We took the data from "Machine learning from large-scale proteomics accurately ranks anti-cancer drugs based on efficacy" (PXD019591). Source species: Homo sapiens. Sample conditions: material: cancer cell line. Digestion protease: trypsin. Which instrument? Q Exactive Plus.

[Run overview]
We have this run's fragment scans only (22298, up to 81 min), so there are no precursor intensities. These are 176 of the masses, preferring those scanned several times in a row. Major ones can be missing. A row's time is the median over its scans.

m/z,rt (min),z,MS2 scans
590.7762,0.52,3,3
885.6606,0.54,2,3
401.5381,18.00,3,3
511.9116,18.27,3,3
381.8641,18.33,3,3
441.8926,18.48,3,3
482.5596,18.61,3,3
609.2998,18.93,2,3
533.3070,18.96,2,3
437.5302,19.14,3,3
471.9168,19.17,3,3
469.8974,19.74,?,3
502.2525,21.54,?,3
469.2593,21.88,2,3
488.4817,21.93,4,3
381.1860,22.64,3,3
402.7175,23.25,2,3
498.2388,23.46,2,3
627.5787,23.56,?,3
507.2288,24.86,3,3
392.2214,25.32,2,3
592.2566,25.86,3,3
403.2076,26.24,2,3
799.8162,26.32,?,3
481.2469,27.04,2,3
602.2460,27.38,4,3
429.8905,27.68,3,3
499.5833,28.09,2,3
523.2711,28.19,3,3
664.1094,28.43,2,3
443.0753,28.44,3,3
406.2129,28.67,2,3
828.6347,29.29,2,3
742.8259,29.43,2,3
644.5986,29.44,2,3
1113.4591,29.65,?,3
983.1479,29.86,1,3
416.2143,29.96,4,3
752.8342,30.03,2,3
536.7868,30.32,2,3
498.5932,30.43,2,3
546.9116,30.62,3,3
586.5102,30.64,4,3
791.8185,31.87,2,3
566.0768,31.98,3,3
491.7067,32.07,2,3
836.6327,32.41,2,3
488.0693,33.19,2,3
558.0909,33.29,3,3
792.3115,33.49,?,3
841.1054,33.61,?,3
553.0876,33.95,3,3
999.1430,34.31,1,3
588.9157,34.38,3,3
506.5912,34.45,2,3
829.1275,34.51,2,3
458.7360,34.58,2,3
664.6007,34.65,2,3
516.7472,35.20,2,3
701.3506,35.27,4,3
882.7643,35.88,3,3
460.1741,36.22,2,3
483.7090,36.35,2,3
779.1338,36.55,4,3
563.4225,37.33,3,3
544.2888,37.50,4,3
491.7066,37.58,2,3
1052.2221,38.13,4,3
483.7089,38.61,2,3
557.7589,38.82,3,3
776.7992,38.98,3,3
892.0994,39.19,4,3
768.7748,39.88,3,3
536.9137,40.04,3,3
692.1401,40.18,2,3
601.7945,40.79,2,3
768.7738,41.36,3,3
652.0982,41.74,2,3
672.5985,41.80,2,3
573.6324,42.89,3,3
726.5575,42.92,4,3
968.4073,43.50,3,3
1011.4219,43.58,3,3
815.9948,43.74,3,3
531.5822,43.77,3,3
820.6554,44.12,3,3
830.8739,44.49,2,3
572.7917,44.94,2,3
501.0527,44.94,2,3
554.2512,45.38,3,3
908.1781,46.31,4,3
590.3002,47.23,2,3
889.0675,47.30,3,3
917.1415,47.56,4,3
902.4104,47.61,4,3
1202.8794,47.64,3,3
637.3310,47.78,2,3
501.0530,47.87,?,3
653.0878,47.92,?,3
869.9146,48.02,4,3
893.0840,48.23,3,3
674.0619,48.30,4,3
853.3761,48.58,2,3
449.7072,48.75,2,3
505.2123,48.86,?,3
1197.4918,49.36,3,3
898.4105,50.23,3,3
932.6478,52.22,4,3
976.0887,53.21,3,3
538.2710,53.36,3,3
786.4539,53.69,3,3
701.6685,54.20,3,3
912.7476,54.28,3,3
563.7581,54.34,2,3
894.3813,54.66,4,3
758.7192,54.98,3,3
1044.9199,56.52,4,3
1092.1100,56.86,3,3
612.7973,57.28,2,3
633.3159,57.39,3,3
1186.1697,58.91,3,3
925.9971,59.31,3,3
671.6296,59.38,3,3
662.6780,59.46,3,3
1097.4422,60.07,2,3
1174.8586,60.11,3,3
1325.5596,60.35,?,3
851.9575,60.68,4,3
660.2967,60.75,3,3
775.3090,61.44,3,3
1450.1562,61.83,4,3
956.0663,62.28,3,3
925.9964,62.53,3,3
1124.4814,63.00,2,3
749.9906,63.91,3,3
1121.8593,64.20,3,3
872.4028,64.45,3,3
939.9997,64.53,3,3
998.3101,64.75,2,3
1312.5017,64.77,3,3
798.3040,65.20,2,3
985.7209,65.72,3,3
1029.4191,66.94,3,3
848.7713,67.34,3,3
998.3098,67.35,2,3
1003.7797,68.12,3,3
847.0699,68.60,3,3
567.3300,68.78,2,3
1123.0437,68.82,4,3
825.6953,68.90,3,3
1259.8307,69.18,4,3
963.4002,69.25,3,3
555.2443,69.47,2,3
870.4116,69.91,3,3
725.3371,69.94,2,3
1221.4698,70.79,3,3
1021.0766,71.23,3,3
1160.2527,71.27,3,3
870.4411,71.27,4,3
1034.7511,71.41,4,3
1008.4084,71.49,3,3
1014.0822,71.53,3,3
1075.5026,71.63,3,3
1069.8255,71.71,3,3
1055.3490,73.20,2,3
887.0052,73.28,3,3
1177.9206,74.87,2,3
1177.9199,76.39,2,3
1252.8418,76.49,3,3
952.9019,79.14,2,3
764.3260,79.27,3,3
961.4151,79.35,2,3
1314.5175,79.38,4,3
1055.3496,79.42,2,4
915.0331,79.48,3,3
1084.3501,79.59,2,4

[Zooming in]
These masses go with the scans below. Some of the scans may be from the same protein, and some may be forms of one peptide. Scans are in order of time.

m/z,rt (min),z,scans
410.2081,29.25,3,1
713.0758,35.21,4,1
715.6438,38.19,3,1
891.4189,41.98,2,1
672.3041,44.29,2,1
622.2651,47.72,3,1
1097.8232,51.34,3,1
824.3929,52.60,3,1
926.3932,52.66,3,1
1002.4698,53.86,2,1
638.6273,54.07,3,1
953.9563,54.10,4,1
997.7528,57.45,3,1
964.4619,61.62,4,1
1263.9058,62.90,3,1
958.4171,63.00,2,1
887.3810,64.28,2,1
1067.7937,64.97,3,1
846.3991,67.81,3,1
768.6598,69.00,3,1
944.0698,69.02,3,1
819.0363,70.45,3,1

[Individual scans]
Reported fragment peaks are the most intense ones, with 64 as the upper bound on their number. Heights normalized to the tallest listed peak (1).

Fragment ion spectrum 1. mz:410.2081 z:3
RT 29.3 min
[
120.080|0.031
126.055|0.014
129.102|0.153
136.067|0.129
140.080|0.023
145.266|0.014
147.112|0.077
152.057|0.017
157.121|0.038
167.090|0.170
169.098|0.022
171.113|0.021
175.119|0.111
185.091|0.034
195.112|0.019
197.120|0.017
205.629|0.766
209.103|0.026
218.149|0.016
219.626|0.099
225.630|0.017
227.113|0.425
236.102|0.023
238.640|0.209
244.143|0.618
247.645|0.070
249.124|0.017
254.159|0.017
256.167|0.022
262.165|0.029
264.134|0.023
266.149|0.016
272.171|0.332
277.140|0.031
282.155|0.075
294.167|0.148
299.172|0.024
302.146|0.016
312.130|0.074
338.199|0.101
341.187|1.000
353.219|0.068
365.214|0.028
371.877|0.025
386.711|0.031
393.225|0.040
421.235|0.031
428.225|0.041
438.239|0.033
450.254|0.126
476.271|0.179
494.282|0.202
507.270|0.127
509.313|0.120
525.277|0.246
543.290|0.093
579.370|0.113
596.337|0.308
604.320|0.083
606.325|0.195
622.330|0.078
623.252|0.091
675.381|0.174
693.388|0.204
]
Marked peaks: 129.102 -> y1-H2O | 147.112 -> y1 | 171.113 -> y3²⁺ | 219.626 -> b4²⁺ | 227.113 -> b2-NH3 | 244.143 -> b2 | 341.187 -> b3 | 438.239 -> b4 | 509.313 -> y5-H3PO4 | 596.337 -> y6-H3PO4 | 604.320 -> b6-H2O | 622.330 -> b6 | 693.388 -> y7-H3PO4
Matches:
#1 SRPPPSVS[Phospho]PPK, probability 0.98
From: Lysine-specific demethylase 2B (KDM2B, Q8NHM5)

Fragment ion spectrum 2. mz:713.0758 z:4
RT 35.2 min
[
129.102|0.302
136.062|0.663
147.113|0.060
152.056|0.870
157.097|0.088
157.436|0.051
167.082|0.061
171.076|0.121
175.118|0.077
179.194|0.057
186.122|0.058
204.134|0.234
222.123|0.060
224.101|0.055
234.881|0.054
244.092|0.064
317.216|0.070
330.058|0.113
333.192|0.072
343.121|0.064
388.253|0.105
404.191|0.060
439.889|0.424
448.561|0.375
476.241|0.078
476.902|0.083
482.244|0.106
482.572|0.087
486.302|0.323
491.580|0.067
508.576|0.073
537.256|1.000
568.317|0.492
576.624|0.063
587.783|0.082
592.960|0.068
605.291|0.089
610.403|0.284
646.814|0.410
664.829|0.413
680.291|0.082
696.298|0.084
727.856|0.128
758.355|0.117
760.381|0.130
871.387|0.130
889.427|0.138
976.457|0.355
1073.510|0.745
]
Marked peaks: 129.102 -> y1-H2O | 147.113 -> y1 | 186.122 -> y2-H2O | 204.134 -> y2 | 317.216 -> y3 | 333.192 -> b6²⁺ | 388.253 -> y4 | 537.256 -> y10²⁺ | 568.317 -> b5 | 587.783 -> y11²⁺ | 646.814 -> b13-H3PO4²⁺ | 760.381 -> y7 | 889.427 -> y8 | 976.457 -> y9 | 1073.510 -> y10
Matches:
#1 DRAPKPPTDGSTS[Phospho]PTSTPSEDQEALGK, probability 0.55
#2 DRAPKPPTDGS[Phospho]TSPTSTPSEDQEALGK, probability 0.15
#3 DRAPKPPT[Phospho]DGSTSPTSTPSEDQEALGK, probability 0.10
#4 DRAPKPPTDGST[Phospho]SPTSTPSEDQEALGK, probability 0.05
From: Lysine-specific demethylase 2B (KDM2B, Q8NHM5)

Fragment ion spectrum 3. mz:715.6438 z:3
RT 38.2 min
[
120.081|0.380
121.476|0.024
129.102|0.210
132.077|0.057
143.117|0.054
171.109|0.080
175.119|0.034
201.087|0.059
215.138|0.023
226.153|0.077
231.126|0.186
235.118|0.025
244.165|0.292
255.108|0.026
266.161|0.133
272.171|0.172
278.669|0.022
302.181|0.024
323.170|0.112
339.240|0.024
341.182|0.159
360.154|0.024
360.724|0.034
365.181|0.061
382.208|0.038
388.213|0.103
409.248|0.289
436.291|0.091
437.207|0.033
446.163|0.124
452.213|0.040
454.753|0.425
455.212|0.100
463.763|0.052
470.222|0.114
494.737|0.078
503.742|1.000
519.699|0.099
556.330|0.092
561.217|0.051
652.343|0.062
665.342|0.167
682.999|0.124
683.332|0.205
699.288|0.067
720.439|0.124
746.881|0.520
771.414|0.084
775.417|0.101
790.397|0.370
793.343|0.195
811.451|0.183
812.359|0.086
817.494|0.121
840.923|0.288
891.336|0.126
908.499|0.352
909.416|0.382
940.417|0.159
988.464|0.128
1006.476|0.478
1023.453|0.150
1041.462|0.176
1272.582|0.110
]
Marked peaks: 120.081 -> immonium F | 129.102 -> y1-H2O | 201.087 -> internal EA | 226.153 -> y2-H2O | 244.165 -> y2 | 266.161 -> b2 | 339.240 -> internal PLK | 436.291 -> internal PPLK | 446.163 -> b7²⁺ | 454.753 -> y8-H3PO4²⁺ | 455.212 -> y7²⁺ | 494.737 -> y8-H2O²⁺ | 503.742 -> y8²⁺ | 519.699 -> b8²⁺ | 561.217 -> b9-H2O²⁺ | 699.288 -> y5 | 793.343 -> b7-H3PO4 | 811.451 -> y7-H3PO4 | 812.359 -> y6 | 891.336 -> b7 | 908.499 -> y8-H3PO4 | 909.416 -> y7 | 940.417 -> b8-H3PO4 | 988.464 -> y8-H2O | 1006.476 -> y8 | 1041.462 -> b9-H3PO4
Matches:
#1 KHS[Phospho]EEAEFTPPLKC[Carbamidomethyl]S[Phospho]PK, probability 0.99
From: DNA-directed RNA polymerase I subunit RPA43 (POLR1F, Q3B726)

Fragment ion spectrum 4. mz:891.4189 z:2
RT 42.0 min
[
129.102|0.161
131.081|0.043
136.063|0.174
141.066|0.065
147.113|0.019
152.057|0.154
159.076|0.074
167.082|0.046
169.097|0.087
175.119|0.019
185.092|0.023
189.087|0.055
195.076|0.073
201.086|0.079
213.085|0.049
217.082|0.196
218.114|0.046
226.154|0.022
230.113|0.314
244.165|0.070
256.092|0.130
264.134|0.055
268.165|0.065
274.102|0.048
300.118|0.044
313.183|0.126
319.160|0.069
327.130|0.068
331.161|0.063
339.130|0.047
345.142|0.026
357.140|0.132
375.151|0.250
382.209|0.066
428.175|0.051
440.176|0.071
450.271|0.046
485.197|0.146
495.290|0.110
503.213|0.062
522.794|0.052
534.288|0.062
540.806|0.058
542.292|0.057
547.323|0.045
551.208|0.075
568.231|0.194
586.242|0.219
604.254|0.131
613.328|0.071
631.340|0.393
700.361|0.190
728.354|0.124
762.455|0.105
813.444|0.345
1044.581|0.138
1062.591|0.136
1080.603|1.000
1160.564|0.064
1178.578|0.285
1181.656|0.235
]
Marked peaks: 131.081 -> a2 | 141.066 -> b2-H2O | 159.076 -> b2 | 167.082 -> internal PS-H2O | 169.097 -> internal PA | 185.092 -> internal PS | 189.087 -> internal TD-CO | 201.086 -> y2-NH3 | 217.082 -> internal TD | 218.114 -> y2 | 230.113 -> internal TQ | 256.092 -> b3-H2O | 268.165 -> internal PAV | 274.102 -> b3 | 319.160 -> y3 | 327.130 -> internal DTQ-H2O | 331.161 -> internal TQT | 345.142 -> internal DTQ | 357.140 -> b4-H2O | 375.151 -> b4 | 485.197 -> b5-H2O | 503.213 -> b5 | 534.288 -> y5 | 540.806 -> y11-H3PO4²⁺ | 542.292 -> internal PSKTQ | 586.242 -> b6-H2O | 604.254 -> b6 | 613.328 -> y6-H2O | 631.340 -> y6 | 700.361 -> y7-H3PO4 | 813.444 -> y8-H3PO4 | 1080.603 -> y11-H3PO4 | 1160.564 -> y11-H2O | 1178.578 -> y11 | 1181.656 -> y12-H3PO4
Matches:
#1 GTDTQTPAVLS[Phospho]PSKTQA, probability 0.99
From: 28S rRNA (cytosine(4447)-C(5))-methyltransferase (NOP2, P46087)

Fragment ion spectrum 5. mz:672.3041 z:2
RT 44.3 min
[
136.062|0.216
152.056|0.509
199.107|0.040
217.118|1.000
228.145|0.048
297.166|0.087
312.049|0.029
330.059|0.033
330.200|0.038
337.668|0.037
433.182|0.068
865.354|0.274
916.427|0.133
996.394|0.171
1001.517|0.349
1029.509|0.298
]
Marked peaks: 199.107 -> y2-H2O | 217.118 -> y2 | 228.145 -> b2 | 297.166 -> b3-H3PO4 | 330.200 -> y3 | 433.182 -> b9-H2O²⁺ | 865.354 -> b9-H2O | 916.427 -> b10-H3PO4 | 996.394 -> b10-H2O | 1029.509 -> b11-H3PO4
Matches:
#1 RAS[Phospho]GTTAGTMLPT, probability 0.70
#2 RASGTT[Phospho]AGTMLPT, probability 0.10
#3 RASGT[Phospho]TAGTMLPT, probability 0.10
From: Isoform 2 of Diacylglycerol kinase zeta (DGKZ, Q13574-1)

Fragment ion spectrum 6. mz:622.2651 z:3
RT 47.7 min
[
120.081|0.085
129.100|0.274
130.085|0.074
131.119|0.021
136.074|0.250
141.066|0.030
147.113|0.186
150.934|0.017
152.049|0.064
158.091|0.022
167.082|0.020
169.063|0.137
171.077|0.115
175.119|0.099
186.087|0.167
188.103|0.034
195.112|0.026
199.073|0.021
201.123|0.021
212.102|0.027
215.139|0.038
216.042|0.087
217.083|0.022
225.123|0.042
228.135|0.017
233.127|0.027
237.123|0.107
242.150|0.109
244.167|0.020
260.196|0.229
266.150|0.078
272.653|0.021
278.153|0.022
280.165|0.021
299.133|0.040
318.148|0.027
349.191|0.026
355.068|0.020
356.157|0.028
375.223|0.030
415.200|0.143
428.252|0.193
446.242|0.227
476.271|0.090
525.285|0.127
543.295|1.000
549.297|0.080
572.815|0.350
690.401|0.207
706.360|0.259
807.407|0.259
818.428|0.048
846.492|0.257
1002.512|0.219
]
Marked peaks: 129.100 -> y1-H2O | 130.085 -> y1-NH3 | 136.074 -> immonium Y | 147.113 -> y1 | 158.091 -> a2 | 169.063 -> b2-NH3 | 186.087 -> b2 | 195.112 -> internal PP | 215.139 -> internal IT | 228.135 -> internal NI | 266.150 -> internal PPA | 278.153 -> y2 | 349.191 -> y3 | 446.242 -> y4 | 543.295 -> y5 | 706.360 -> y6 | 807.407 -> y7
Matches:
#1 GQES[Phospho]EYGNITYPPAMK, probability 0.70
#2 GQESEY[Phospho]GNITYPPAMK, probability 0.25
From: Tyrosine-protein phosphatase non-receptor type 6 (PTPN6, P29350)

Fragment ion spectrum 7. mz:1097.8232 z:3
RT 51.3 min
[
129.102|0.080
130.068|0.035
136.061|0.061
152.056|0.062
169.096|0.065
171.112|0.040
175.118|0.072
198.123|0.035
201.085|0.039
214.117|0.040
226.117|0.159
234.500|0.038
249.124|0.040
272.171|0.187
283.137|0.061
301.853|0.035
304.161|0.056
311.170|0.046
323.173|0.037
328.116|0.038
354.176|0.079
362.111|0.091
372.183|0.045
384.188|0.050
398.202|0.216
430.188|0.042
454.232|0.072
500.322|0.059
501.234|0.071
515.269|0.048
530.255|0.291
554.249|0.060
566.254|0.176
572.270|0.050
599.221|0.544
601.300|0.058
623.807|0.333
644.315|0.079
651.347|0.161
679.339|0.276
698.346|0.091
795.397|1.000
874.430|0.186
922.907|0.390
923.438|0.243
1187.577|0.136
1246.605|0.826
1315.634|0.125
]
Marked peaks: 169.096 -> internal AP | 171.112 -> b2 | 175.118 -> y1 | 198.123 -> internal PQ-CO | 201.085 -> internal AE | 214.117 -> internal AAA | 226.117 -> internal PQ | 283.137 -> internal PQG | 304.161 -> y2 | 311.170 -> internal AAAP | 323.173 -> internal QPP | 354.176 -> internal APQG | 362.111 -> internal PPS[Phospho] | 398.202 -> y7²⁺ | 530.255 -> y4 | 566.254 -> internal PQGGPE | 623.807 -> y11²⁺ | 698.346 -> y6 | 795.397 -> y7 | 922.907 -> y17-H3PO4²⁺ | 1246.605 -> y11 | 1315.634 -> y12-H3PO4
Matches:
#1 VAESAAAAPQGGPELPPS[Phospho]PAS[Phospho]PPEQPPAPEER, probability 0.85
#2 VAES[Phospho]AAAAPQGGPELPPSPAS[Phospho]PPEQPPAPEER, probability 0.05
From: PWWP domain-containing protein 2A (PWWP2A, Q96N64)

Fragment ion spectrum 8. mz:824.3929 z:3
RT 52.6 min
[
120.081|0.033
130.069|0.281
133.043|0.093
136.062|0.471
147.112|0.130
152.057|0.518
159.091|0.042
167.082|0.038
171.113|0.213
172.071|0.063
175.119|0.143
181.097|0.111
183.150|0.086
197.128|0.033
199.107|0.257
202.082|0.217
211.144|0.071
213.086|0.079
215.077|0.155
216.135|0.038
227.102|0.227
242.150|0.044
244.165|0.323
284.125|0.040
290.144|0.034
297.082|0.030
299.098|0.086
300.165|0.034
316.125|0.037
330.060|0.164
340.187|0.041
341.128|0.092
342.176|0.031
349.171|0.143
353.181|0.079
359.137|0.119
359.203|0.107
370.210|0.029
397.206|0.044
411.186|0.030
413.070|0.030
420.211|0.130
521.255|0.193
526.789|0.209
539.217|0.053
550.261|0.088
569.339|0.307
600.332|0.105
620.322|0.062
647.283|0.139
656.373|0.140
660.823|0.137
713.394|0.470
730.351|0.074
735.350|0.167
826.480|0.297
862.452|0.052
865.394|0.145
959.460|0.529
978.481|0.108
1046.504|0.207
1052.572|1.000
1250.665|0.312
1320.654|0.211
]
Marked peaks: 133.043 -> immonium C(cam) | 175.119 -> y1 | 242.150 -> b2 | 340.187 -> internal PEL | 341.128 -> internal PTC[Carbamidomethyl]-H2O | 342.176 -> y3-NH3 | 353.181 -> b3-NH3 | 359.137 -> internal PTC[Carbamidomethyl] | 359.203 -> y3 | 370.210 -> b3 | 397.206 -> internal PTPT | 526.789 -> y10²⁺ | 569.339 -> y5 | 656.373 -> y6 | 713.394 -> y7 | 826.480 -> y8 | 862.452 -> b8-H3PO4 | 1052.572 -> y10 | 1250.665 -> y12
Matches:
#1 QLQQS[Phospho]PTPTC[Carbamidomethyl]PTPELGSPLPSR, probability 0.85
#2 QLQQSPT[Phospho]PTC[Carbamidomethyl]PTPELGSPLPSR, probability 0.15
From: Codanin-1 (CDAN1, Q8IWY9)

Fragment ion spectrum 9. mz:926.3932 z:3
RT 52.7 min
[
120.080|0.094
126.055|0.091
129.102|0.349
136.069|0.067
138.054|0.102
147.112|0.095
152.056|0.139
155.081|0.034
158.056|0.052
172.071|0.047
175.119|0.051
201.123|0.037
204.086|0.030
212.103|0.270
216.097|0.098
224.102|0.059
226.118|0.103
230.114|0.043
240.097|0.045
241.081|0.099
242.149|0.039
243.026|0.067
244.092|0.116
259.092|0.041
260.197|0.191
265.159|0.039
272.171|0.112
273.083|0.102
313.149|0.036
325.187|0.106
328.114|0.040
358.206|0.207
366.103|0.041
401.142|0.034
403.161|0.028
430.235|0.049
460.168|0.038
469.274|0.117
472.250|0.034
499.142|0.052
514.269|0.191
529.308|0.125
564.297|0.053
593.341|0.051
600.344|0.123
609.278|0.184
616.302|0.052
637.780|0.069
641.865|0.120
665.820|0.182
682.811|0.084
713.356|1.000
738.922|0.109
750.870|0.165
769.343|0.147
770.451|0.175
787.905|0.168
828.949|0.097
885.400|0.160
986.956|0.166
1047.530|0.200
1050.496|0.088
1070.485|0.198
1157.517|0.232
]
Marked peaks: 129.102 -> y1-H2O | 147.112 -> y1 | 158.056 -> b1 | 273.083 -> b2 | 313.149 -> internal TNP | 325.187 -> internal PNL | 358.206 -> y3 | 401.142 -> b3 | 403.161 -> internal DTW | 460.168 -> internal DQDT | 472.250 -> y4 | 499.142 -> b4-NH3 | 616.302 -> y6 | 713.356 -> y7 | 885.400 -> y9 | 1070.485 -> y11 | 1157.517 -> y12
Matches:
#1 [Carbamyl]-NDQDTWDYTNPNLSGQGDPGSNPNK, probability 0.35
From: Heterogeneous nuclear ribonucleoprotein L (HNRNPL, P14866), if the peptide is right

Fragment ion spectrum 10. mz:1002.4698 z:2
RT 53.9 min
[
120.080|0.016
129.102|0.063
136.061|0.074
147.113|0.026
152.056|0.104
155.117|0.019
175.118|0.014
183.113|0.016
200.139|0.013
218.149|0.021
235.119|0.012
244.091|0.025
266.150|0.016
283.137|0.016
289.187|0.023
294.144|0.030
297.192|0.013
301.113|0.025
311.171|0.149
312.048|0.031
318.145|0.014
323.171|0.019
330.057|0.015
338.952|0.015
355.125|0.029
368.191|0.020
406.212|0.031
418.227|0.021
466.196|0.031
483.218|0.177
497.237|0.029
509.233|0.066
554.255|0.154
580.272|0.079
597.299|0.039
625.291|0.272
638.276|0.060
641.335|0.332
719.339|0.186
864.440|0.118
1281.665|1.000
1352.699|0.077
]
Marked peaks: 129.102 -> y1-H2O | 147.113 -> y1 | 183.113 -> b2-H3PO4 | 200.139 -> y2-H2O | 218.149 -> y2 | 244.091 -> internal GDA | 266.150 -> internal APP | 283.137 -> internal PQG | 289.187 -> y3 | 301.113 -> internal QGD | 311.171 -> b3-H3PO4 | 323.171 -> internal PPQ | 368.191 -> b4-H3PO4 | 418.227 -> y4 | 483.218 -> b5-H3PO4 | 509.233 -> internal PPQGE | 554.255 -> b6-H3PO4 | 625.291 -> b7-H3PO4 | 638.276 -> internal PPQGEE | 641.335 -> y12²⁺ | 1281.665 -> y12 | 1352.699 -> y13
Matches:
#1 S[Phospho]LQGDAAPPQGEELIEAAK, probability 0.99
From: Isoform 2 of Diacylglycerol kinase zeta (DGKZ, Q13574-1) (or a close relative)

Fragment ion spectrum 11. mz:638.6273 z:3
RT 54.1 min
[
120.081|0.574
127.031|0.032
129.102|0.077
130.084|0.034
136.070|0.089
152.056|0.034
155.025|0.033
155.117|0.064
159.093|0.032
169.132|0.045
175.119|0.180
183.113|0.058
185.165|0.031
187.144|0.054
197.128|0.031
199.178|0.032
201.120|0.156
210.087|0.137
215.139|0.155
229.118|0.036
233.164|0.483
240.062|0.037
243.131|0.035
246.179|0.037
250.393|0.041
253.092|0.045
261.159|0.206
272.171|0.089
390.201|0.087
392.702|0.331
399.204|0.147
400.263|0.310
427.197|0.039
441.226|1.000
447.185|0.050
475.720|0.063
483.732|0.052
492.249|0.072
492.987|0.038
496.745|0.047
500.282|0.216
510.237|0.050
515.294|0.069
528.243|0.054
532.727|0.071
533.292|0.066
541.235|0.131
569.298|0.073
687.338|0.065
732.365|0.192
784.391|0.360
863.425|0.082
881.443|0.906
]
Marked peaks: 120.081 -> immonium F | 175.119 -> y1 | 215.139 -> internal LE-CO | 229.118 -> internal EV | 233.164 -> a2 | 243.131 -> internal LE | 261.159 -> b2 | 272.171 -> y2 | 390.201 -> b3 | 392.702 -> y7²⁺ | 400.263 -> y3 | 441.226 -> y8²⁺ | 496.745 -> y9-H2O²⁺ | 515.294 -> y4 | 687.338 -> y6 | 784.391 -> y7 | 881.443 -> y8
Matches:
#1 FLEVS[Phospho]FTEPPGDDKPR, probability 0.80
#2 FLEVSFT[Phospho]EPPGDDKPR, probability 0.15
From: Ankyrin repeat domain-containing protein 11 (ANKRD11, Q6UB99)

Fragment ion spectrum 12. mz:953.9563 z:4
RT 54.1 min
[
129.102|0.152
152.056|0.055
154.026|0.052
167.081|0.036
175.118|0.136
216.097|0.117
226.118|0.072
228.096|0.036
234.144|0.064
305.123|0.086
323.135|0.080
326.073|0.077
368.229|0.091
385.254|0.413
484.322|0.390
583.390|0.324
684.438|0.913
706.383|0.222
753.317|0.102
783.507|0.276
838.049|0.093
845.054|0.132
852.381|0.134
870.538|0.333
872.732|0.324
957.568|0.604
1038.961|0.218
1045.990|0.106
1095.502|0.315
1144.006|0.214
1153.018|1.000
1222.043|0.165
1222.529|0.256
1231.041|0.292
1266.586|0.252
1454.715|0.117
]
Marked peaks: 175.118 -> y1 | 216.097 -> b2 | 368.229 -> y3-NH3 | 385.254 -> y3 | 484.322 -> y4 | 583.390 -> y5 | 684.438 -> y6 | 753.317 -> b7 | 783.507 -> y7 | 852.381 -> b8 | 870.538 -> y8 | 957.568 -> y9 | 1038.961 -> b20²⁺ | 1095.502 -> b21²⁺ | 1144.006 -> b22-H2O²⁺ | 1153.018 -> b22²⁺ | 1231.041 -> b24-H3PO4²⁺
Matches:
#1 NTAAEEHVAQGDATLEHSTNLDSS[Phospho]PSLSSVTVVPLR, probability 0.75
#2 NTAAEEHVAQGDATLEHSTNLDS[Phospho]SPSLSSVTVVPLR, probability 0.10
From: Biorientation of chromosomes in cell division protein 1-like 1 (BOD1L1, Q8NFC6)

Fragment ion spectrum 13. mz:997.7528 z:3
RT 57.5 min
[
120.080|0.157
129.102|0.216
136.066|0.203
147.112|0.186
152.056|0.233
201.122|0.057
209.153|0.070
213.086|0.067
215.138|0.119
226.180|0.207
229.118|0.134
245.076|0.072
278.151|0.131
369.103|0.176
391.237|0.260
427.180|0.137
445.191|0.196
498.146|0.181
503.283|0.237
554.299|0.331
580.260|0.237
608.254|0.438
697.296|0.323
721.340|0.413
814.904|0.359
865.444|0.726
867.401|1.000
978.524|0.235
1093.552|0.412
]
Marked peaks: 120.080 -> immonium F | 129.102 -> y1-H2O | 147.112 -> y1 | 201.122 -> internal LS | 215.138 -> internal IT | 229.118 -> internal DI | 245.076 -> internal DE | 503.283 -> y4 | 697.296 -> b6 | 865.444 -> y7 | 867.401 -> b8 | 978.524 -> y8 | 1093.552 -> y9
Matches:
#1 MADHLEGLSS[Phospho]DDEETSTDITNFNLEK, probability 0.30
#2 MADHLEGLSSDDEET[Phospho]STDITNFNLEK, probability 0.25
#3 MADHLEGLS[Phospho]SDDEETSTDITNFNLEK, probability 0.15
#4 MADHLEGLSSDDEETS[Phospho]TDITNFNLEK, probability 0.15
From: PAX3- and PAX7-binding protein 1 (PAXBP1, Q9Y5B6)

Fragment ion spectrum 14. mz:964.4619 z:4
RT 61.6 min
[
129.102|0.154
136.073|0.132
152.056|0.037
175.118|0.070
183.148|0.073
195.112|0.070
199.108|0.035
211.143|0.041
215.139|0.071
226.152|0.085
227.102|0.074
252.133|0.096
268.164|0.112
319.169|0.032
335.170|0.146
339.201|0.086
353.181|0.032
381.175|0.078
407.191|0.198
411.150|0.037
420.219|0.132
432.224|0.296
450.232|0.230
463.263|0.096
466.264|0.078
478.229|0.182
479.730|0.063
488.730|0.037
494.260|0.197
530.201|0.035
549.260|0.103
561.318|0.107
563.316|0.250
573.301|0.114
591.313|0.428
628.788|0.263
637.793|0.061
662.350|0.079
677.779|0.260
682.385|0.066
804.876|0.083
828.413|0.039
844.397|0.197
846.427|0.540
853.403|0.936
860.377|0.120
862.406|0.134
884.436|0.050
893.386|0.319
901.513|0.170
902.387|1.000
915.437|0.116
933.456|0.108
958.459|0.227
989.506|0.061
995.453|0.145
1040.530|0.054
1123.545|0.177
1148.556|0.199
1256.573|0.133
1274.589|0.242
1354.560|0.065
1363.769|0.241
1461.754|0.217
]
Marked peaks: 175.118 -> y1 | 183.148 -> internal LP-CO | 195.112 -> internal PP | 199.108 -> internal PT | 211.143 -> internal LP | 226.152 -> b2 | 227.102 -> internal PE | 252.133 -> internal PPG | 268.164 -> internal PLG | 319.169 -> y3 | 339.201 -> internal PLGA | 353.181 -> internal PPSA | 381.175 -> internal PPDA | 407.191 -> internal PPPD | 420.219 -> y4 | 450.232 -> internal PPPSA | 463.263 -> b5-H3PO4 | 466.264 -> internal PPSAL | 478.229 -> internal PPPDA | 494.260 -> internal PPDAL | 530.201 -> internal PPGT[Phospho]P | 549.260 -> y5 | 563.316 -> internal PPPSAL | 591.313 -> internal PPPDAL | 628.788 -> y12-H3PO4²⁺ | 662.350 -> y6 | 677.779 -> y12²⁺ | 682.385 -> b15-H3PO4²⁺ | 804.876 -> y16-H3PO4²⁺ | 828.413 -> y8-H2O | 846.427 -> y8 | 853.403 -> y17-H3PO4²⁺ | 893.386 -> y17-H2O²⁺ | 902.387 -> y17²⁺ | 915.437 -> y9-H3PO4 | 1123.545 -> b11 | 1148.556 -> y23-H3PO4²⁺ | 1256.573 -> y12-H3PO4 | 1354.560 -> y12 | 1363.769 -> b15-H3PO4 | 1461.754 -> b15
Matches:
#1 KPPGT[Phospho]PPPSALPLGAPPPDALPPGPTPEDS[Phospho]PSLETGSR, probability 0.65
#2 KPPGTPPPS[Phospho]ALPLGAPPPDALPPGPTPEDS[Phospho]PSLETGSR, probability 0.20
From: Golgi reassembly-stacking protein 1 (GORASP1, Q9BQQ3)

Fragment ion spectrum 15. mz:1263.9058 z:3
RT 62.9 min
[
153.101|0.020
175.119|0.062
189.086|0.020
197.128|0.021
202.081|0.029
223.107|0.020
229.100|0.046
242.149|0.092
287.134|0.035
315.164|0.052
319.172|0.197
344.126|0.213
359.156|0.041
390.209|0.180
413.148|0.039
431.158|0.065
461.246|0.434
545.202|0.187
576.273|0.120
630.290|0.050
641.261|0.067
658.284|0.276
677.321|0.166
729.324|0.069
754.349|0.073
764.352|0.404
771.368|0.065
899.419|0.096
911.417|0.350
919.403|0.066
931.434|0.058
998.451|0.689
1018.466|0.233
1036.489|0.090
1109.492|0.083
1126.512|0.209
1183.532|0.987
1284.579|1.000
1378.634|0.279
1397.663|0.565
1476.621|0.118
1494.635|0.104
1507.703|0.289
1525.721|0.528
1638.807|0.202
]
Marked peaks: 175.119 -> y1 | 189.086 -> b2 | 202.081 -> internal SN | 229.100 -> internal PM | 242.149 -> internal IQ | 287.134 -> internal TGQ | 315.164 -> internal SNL | 319.172 -> y3 | 344.126 -> internal PMD | 359.156 -> b4-H3PO4 | 390.209 -> y4 | 431.158 -> internal PMDS | 461.246 -> y5 | 545.202 -> internal PMDSN | 576.273 -> y6 | 658.284 -> internal PMDSNL | 677.321 -> y7 | 764.352 -> y8 | 911.417 -> y9 | 998.451 -> y10 | 1036.489 -> b10-H3PO4 | 1109.492 -> y11-NH3 | 1126.512 -> y11 | 1183.532 -> y12 | 1284.579 -> y13 | 1397.663 -> y14 | 1476.621 -> b14-H2O | 1494.635 -> b14 | 1507.703 -> y15-H2O | 1525.721 -> y15 | 1638.807 -> y16
Matches:
#1 STST[Phospho]PNVHMVSTTAPMDSNLIQLTGQSFSTDAAGSR, probability 0.55
#2 STS[Phospho]TPNVHMVSTTAPMDSNLIQLTGQSFSTDAAGSR, probability 0.25
#3 STSTPNVHMVS[Phospho]TTAPMDSNLIQLTGQSFSTDAAGSR, probability 0.05
From: Serine/threonine-protein kinase A-Raf (ARAF, P10398)

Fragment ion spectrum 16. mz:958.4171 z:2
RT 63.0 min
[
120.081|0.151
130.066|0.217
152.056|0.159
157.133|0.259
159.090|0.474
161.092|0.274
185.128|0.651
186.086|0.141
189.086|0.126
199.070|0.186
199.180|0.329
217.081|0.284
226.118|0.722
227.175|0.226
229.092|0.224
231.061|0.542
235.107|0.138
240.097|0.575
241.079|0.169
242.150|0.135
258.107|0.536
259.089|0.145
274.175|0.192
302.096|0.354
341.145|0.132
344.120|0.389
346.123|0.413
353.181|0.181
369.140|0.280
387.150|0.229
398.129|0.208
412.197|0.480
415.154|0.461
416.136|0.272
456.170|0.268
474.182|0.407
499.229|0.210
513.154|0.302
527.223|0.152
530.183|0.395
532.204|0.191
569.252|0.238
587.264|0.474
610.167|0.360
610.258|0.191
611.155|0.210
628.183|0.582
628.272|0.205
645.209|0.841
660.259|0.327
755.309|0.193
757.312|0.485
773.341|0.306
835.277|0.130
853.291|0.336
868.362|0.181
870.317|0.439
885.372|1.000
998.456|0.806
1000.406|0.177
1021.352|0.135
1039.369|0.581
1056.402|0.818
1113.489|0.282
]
Marked peaks: 159.090 -> immonium W | 161.092 -> y2 | 231.061 -> b2 | 274.175 -> y3 | 302.096 -> b3 | 341.145 -> internal DPQ | 344.120 -> internal NND | 346.123 -> internal SEE | 369.140 -> internal EEQ-H2O | 387.150 -> internal EEQ | 398.129 -> b4-H2O | 412.197 -> internal PQW | 415.154 -> internal DANN | 416.136 -> b4 | 474.182 -> internal SEEQ | 499.229 -> internal PQWS | 513.154 -> b5-NH3 | 527.223 -> internal DPQW | 530.183 -> b5 | 532.204 -> internal WSEE | 628.183 -> b6-NH3 | 628.272 -> internal PQWSE | 645.209 -> b6 | 757.312 -> internal PQWSEE | 853.291 -> b8-NH3 | 870.317 -> b8 | 1039.369 -> b9-NH3 | 1056.402 -> b9
Matches:
#1 DDANNDPQWSEEQLIAA, probability 0.99
From: Bifunctional phosphoribosylaminoimidazole carboxylase/phosphoribosylaminoimidazole succinocarboxamide synthetase (PAICS, P22234)

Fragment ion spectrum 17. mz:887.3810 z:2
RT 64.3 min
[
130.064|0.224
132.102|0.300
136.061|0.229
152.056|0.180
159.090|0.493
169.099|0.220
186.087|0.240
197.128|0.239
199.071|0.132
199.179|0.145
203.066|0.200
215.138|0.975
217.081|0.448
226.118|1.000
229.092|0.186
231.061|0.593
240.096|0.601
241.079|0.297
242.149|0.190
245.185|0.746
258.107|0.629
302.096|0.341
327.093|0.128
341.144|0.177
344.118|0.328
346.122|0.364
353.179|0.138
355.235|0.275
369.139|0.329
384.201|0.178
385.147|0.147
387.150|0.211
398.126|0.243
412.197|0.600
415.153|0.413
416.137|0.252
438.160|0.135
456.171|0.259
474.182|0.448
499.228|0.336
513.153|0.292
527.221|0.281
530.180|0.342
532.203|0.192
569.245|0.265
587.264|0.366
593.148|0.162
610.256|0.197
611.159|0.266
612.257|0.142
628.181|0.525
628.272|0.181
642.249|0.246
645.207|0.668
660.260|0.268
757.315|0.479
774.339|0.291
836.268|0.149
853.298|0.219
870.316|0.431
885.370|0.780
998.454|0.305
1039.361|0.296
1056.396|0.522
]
Relative to scan 16, the neutral mass is about 142.07 Da lighter. Shared peaks include that scan's b2, b3, b4, b5, b6, b8 and b9. Moved by the same mass: that scan's y3 to 132.102 (y1 here).
Marked peaks: 132.102 -> y1 | 159.090 -> immonium W | 203.066 -> a2 | 231.061 -> b2 | 245.185 -> y2 | 302.096 -> b3 | 341.144 -> internal DPQ | 344.118 -> internal NND | 346.122 -> internal SEE | 355.235 -> y3-H2O | 369.139 -> internal EEQ-H2O | 387.150 -> internal EEQ | 398.126 -> b4-H2O | 412.197 -> internal PQW | 415.153 -> internal DANN | 416.137 -> b4 | 474.182 -> internal SEEQ | 499.228 -> internal PQWS | 513.153 -> b5-NH3 | 527.221 -> internal DPQW | 530.180 -> b5 | 532.203 -> internal WSEE | 628.181 -> b6-NH3 | 628.272 -> internal PQWSE | 645.207 -> b6 | 757.315 -> internal PQWSEE | 853.298 -> b8-NH3 | 870.316 -> b8 | 1039.361 -> b9-NH3 | 1056.396 -> b9
Matches:
#1 DDANNDPQWSEEQLI, probability 0.99
From: Bifunctional phosphoribosylaminoimidazole carboxylase/phosphoribosylaminoimidazole succinocarboxamide synthetase (PAICS, P22234)

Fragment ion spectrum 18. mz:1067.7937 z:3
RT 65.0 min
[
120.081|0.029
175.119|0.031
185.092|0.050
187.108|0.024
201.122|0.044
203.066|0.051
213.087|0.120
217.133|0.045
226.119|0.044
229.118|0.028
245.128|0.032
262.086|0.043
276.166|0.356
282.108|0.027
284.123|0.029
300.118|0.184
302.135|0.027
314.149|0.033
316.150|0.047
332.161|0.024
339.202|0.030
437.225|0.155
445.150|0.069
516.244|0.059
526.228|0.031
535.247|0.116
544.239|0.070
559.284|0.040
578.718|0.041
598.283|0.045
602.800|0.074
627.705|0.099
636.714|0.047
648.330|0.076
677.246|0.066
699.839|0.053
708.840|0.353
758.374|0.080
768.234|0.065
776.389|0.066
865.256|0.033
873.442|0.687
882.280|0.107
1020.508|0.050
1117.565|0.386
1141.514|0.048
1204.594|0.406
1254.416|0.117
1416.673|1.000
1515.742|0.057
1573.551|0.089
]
Marked peaks: 120.081 -> immonium F | 175.119 -> y1 | 185.092 -> internal SP | 187.108 -> internal SV | 201.122 -> internal DI-CO | 203.066 -> internal DS | 213.087 -> internal PD | 217.133 -> internal PF-CO | 226.119 -> internal PQ | 229.118 -> internal DI | 245.128 -> internal PF | 262.086 -> b2 | 276.166 -> y2 | 282.108 -> internal PDS-H2O | 284.123 -> internal DSV-H2O | 300.118 -> internal PDS | 302.135 -> internal DSV | 314.149 -> internal SPF-H2O | 316.150 -> internal SDI | 332.161 -> internal SPF | 339.202 -> internal PGAL | 437.225 -> y9²⁺ | 445.150 -> b4-H3PO4 | 535.247 -> y5 | 544.239 -> internal PDSPF | 559.284 -> y11²⁺ | 602.800 -> y12²⁺ | 648.330 -> y6 | 699.839 -> y14-H2O²⁺ | 708.840 -> y14²⁺ | 758.374 -> y15²⁺ | 768.234 -> b6 | 776.389 -> y8 | 865.256 -> b7-NH3 | 873.442 -> y9 | 882.280 -> b7 | 1020.508 -> y10 | 1117.565 -> y11 | 1204.594 -> y12 | 1254.416 -> b11-H2O | 1416.673 -> y14 | 1515.742 -> y15 | 1573.551 -> b14
Matches:
#1 TC[Carbamidomethyl]NS[Phospho]PQNSTDSVSDIVPDSPFPGALGSDTR, probability 0.98
From: Ubiquitin carboxyl-terminal hydrolase 10 (USP10, Q14694)

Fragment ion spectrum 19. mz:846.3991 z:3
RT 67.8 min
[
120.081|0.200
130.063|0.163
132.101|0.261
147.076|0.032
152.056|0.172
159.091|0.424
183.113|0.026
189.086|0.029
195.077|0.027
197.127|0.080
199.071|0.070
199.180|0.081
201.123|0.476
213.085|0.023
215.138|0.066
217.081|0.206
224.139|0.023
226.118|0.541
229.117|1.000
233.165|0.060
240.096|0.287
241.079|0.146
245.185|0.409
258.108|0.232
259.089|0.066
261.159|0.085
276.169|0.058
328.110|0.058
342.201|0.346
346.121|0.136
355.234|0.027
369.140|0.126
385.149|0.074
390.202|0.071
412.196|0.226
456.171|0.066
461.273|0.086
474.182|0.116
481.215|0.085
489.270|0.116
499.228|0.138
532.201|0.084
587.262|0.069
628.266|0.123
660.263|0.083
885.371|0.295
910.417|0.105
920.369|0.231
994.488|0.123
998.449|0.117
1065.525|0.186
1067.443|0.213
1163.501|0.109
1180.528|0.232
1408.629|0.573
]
Against scan 17, this peptide measures about 763.43 Da heavier. The peaks in common include scan 17's y1 and y2. Moved by the same mass: scan 17's b2 to 994.488 (b8 here), b3 to 1065.525 (b9 here), b6 to 1408.629 (b12 here).
Marked peaks: 120.081 -> immonium F | 132.101 -> y1 | 159.091 -> immonium W | 189.086 -> internal SE-CO | 199.071 -> internal SE-H2O | 201.123 -> a2 | 213.085 -> internal DP | 217.081 -> internal SE | 226.118 -> internal PQ | 229.117 -> b2 | 233.165 -> internal LF-CO | 240.096 -> internal EQ-H2O | 245.185 -> y2 | 258.108 -> internal EQ | 261.159 -> internal LF | 276.169 -> internal FK | 328.110 -> internal SEE-H2O | 342.201 -> b3 | 346.121 -> internal SEE | 355.234 -> y3-H2O | 390.202 -> internal ELF | 412.196 -> internal PQW | 461.273 -> a4 | 474.182 -> internal SEEQ | 489.270 -> b4 | 499.228 -> internal PQWS | 532.201 -> internal WSEE | 628.266 -> internal PQWSE | 910.417 -> b15²⁺ | 994.488 -> b8 | 1065.525 -> b9 | 1408.629 -> b12
Matches:
#1 VELFFKDDANNDPQWSEEQLI, probability 0.90
From: Bifunctional phosphoribosylaminoimidazole carboxylase/phosphoribosylaminoimidazole succinocarboxamide synthetase (PAICS, P22234)

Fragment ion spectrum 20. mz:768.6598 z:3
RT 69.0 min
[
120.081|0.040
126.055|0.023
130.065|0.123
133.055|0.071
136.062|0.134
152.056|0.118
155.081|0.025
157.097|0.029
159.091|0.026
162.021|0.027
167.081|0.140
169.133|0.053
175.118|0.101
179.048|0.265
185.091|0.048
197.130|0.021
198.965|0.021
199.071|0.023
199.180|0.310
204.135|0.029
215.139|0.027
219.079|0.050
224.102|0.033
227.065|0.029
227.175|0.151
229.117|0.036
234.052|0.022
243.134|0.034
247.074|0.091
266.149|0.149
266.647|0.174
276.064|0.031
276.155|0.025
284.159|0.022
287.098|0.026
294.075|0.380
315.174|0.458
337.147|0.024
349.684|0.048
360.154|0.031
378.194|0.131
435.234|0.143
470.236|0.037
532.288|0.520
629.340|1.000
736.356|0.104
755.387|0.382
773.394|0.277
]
Marked peaks: 159.091 -> immonium W | 175.118 -> y1 | 199.180 -> a2 | 227.175 -> b2 | 266.647 -> y4²⁺ | 315.174 -> y5²⁺ | 349.684 -> y6-H3PO4²⁺ | 378.194 -> y7-H3PO4²⁺ | 435.234 -> y3 | 532.288 -> y4 | 629.340 -> y5 | 755.387 -> y7-H3PO4
Matches:
#1 LLPS[Phospho]VWSESEDGAGS[Phospho]PPPYR, probability 0.45
#2 LLPSVWS[Phospho]ESEDGAGS[Phospho]PPPYR, probability 0.25
#3 LLPSVWSES[Phospho]EDGAGS[Phospho]PPPYR, probability 0.20
From: Methyl-CpG-binding domain protein 1 (MBD1, Q9UIS9)

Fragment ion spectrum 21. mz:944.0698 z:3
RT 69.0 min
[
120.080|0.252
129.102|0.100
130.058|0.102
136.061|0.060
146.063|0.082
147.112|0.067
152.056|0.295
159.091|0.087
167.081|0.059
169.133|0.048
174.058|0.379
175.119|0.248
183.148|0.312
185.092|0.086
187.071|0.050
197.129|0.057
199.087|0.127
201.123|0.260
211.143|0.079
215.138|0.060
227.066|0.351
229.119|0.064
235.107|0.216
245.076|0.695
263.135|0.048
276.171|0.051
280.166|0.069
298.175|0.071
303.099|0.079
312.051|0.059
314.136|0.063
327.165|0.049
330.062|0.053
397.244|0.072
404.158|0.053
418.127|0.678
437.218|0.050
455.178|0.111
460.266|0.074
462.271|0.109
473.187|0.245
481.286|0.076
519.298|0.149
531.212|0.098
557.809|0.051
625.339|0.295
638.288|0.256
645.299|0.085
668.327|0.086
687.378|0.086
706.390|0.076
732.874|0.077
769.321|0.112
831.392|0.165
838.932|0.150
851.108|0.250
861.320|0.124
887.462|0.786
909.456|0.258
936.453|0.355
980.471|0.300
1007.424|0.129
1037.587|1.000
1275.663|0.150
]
Marked peaks: 120.080 -> immonium F | 129.102 -> y1-H2O | 146.063 -> a1 | 147.112 -> y1 | 174.058 -> b1 | 276.171 -> y2-H2O | 280.166 -> internal SPL-H2O | 298.175 -> internal SPL | 303.099 -> b2 | 397.244 -> internal SPLV | 418.127 -> b3 | 462.271 -> y4 | 473.187 -> internal EDLD | 519.298 -> y9²⁺ | 531.212 -> b4 | 687.378 -> y6 | 831.392 -> y15-H3PO4²⁺ | 861.320 -> b7 | 936.453 -> y17-H3PO4²⁺ | 1037.587 -> y9
Matches:
#1 [Acetyl]-MEDLDQSPLVS[Phospho]SSDS[Phospho]PPRPQPAFK, probability 0.30
#2 [Acetyl]-MEDLDQSPLVSSS[Phospho]DS[Phospho]PPRPQPAFK, probability 0.20
#3 [Acetyl]-MEDLDQSPLVSS[Phospho]SDS[Phospho]PPRPQPAFK, probability 0.15
#4 [Acetyl]-MEDLDQSPLVS[Phospho]SS[Phospho]DSPPRPQPAFK, probability 0.10
From: Reticulon-4 (RTN4, Q9NQC3), if the peptide is right

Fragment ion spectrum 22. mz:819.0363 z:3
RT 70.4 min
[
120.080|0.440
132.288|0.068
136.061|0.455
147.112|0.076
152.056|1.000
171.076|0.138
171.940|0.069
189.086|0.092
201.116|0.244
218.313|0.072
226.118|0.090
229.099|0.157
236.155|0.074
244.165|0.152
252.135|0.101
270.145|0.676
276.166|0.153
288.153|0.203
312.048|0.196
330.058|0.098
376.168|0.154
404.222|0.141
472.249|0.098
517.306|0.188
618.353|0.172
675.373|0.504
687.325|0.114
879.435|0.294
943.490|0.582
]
Marked peaks: 120.080 -> immonium F | 171.076 -> b2-H2O | 189.086 -> b2 | 229.099 -> internal PM | 270.145 -> b3-H2O | 276.166 -> y2 | 288.153 -> b3 | 376.168 -> internal PMF | 404.222 -> y3 | 472.249 -> y9-H3PO4²⁺ | 517.306 -> y4 | 618.353 -> y5 | 675.373 -> y6 | 943.490 -> y9-H3PO4
Matches:
#1 STVLT[Phospho]PMFVETQAS[Phospho]QGTLQTR, probability 0.70
#2 STVLTPMFVET[Phospho]QAS[Phospho]QGTLQTR, probability 0.15
From: DNA-dependent protein kinase catalytic subunit (PRKDC, P78527)

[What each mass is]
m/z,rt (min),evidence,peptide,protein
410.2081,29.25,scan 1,SRPPPSVS[Phospho]PPK,KDM2B
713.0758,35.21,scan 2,DRAPKPPTDGSTS[Phospho]PTSTPSEDQEALGK (site uncertain),KDM2B
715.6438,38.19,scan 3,KHS[Phospho]EEAEFTPPLKC[Carbamidomethyl]S[Phospho]PK,POLR1F
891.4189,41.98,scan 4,GTDTQTPAVLS[Phospho]PSKTQA,NOP2
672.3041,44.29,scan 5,RAS[Phospho]GTTAGTMLPT (site uncertain),DGKZ
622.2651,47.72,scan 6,GQES[Phospho]EYGNITYPPAMK (site uncertain),PTPN6
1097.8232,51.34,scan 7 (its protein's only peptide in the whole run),VAESAAAAPQGGPELPPS[Phospho]PAS[Phospho]PPEQPPAPEER (site uncertain),PWWP2A (rests on one peptide)
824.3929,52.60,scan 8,QLQQS[Phospho]PTPTC[Carbamidomethyl]PTPELGSPLPSR (site uncertain),CDAN1
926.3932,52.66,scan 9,[Carbamyl]-NDQDTWDYTNPNLSGQGDPGSNPNK (only a guess),"HNRNPL, if the peptide is right"
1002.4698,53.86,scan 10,S[Phospho]LQGDAAPPQGEELIEAAK,DGKZ (or a close relative)
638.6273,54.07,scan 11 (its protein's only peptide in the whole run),FLEVS[Phospho]FTEPPGDDKPR (site uncertain),ANKRD11 (rests on one peptide)
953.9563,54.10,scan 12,NTAAEEHVAQGDATLEHSTNLDSS[Phospho]PSLSSVTVVPLR (site uncertain),BOD1L1
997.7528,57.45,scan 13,MADHLEGLSS[Phospho]DDEETSTDITNFNLEK (site uncertain),PAXBP1
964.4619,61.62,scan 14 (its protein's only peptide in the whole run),KPPGT[Phospho]PPPSALPLGAPPPDALPPGPTPEDS[Phospho]PSLETGSR (site uncertain),GORASP1 (rests on one peptide)
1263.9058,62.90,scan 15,STST[Phospho]PNVHMVSTTAPMDSNLIQLTGQSFSTDAAGSR (site uncertain),ARAF
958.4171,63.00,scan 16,DDANNDPQWSEEQLIAA,PAICS
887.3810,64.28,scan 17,DDANNDPQWSEEQLI,PAICS
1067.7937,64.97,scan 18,TC[Carbamidomethyl]NS[Phospho]PQNSTDSVSDIVPDSPFPGALGSDTR,USP10
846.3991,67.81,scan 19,VELFFKDDANNDPQWSEEQLI,PAICS
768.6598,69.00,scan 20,LLPS[Phospho]VWSESEDGAGS[Phospho]PPPYR (site uncertain),MBD1
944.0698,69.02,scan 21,[Acetyl]-MEDLDQSPLVS[Phospho]SSDS[Phospho]PPRPQPAFK (only a guess),"RTN4, if the peptide is right"
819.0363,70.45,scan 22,STVLT[Phospho]PMFVETQAS[Phospho]QGTLQTR (site uncertain),PRKDC

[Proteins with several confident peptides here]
- Scans 1 and 2: 2 peptides of Lysine-specific demethylase 2B (KDM2B, Q8NHM5). These scans cover residues 433-459 and 1024-1034 of its 1336 residues.
- Scans 5 and 10: 2 peptides of Isoform 2 of Diacylglycerol kinase zeta (DGKZ, Q13574-1). These scans cover residues 203-215 and 970-988 of its 1117 residues. 1 of the peptides could also come from a close relative.
- Scans 16, 17 and 19: 3 peptides of Bifunctional phosphoribosylaminoimidazole carboxylase/phosphoribosylaminoimidazole succinocarboxamide synthetase (PAICS, P22234). These scans cover residues 126-148 of its 425 residues.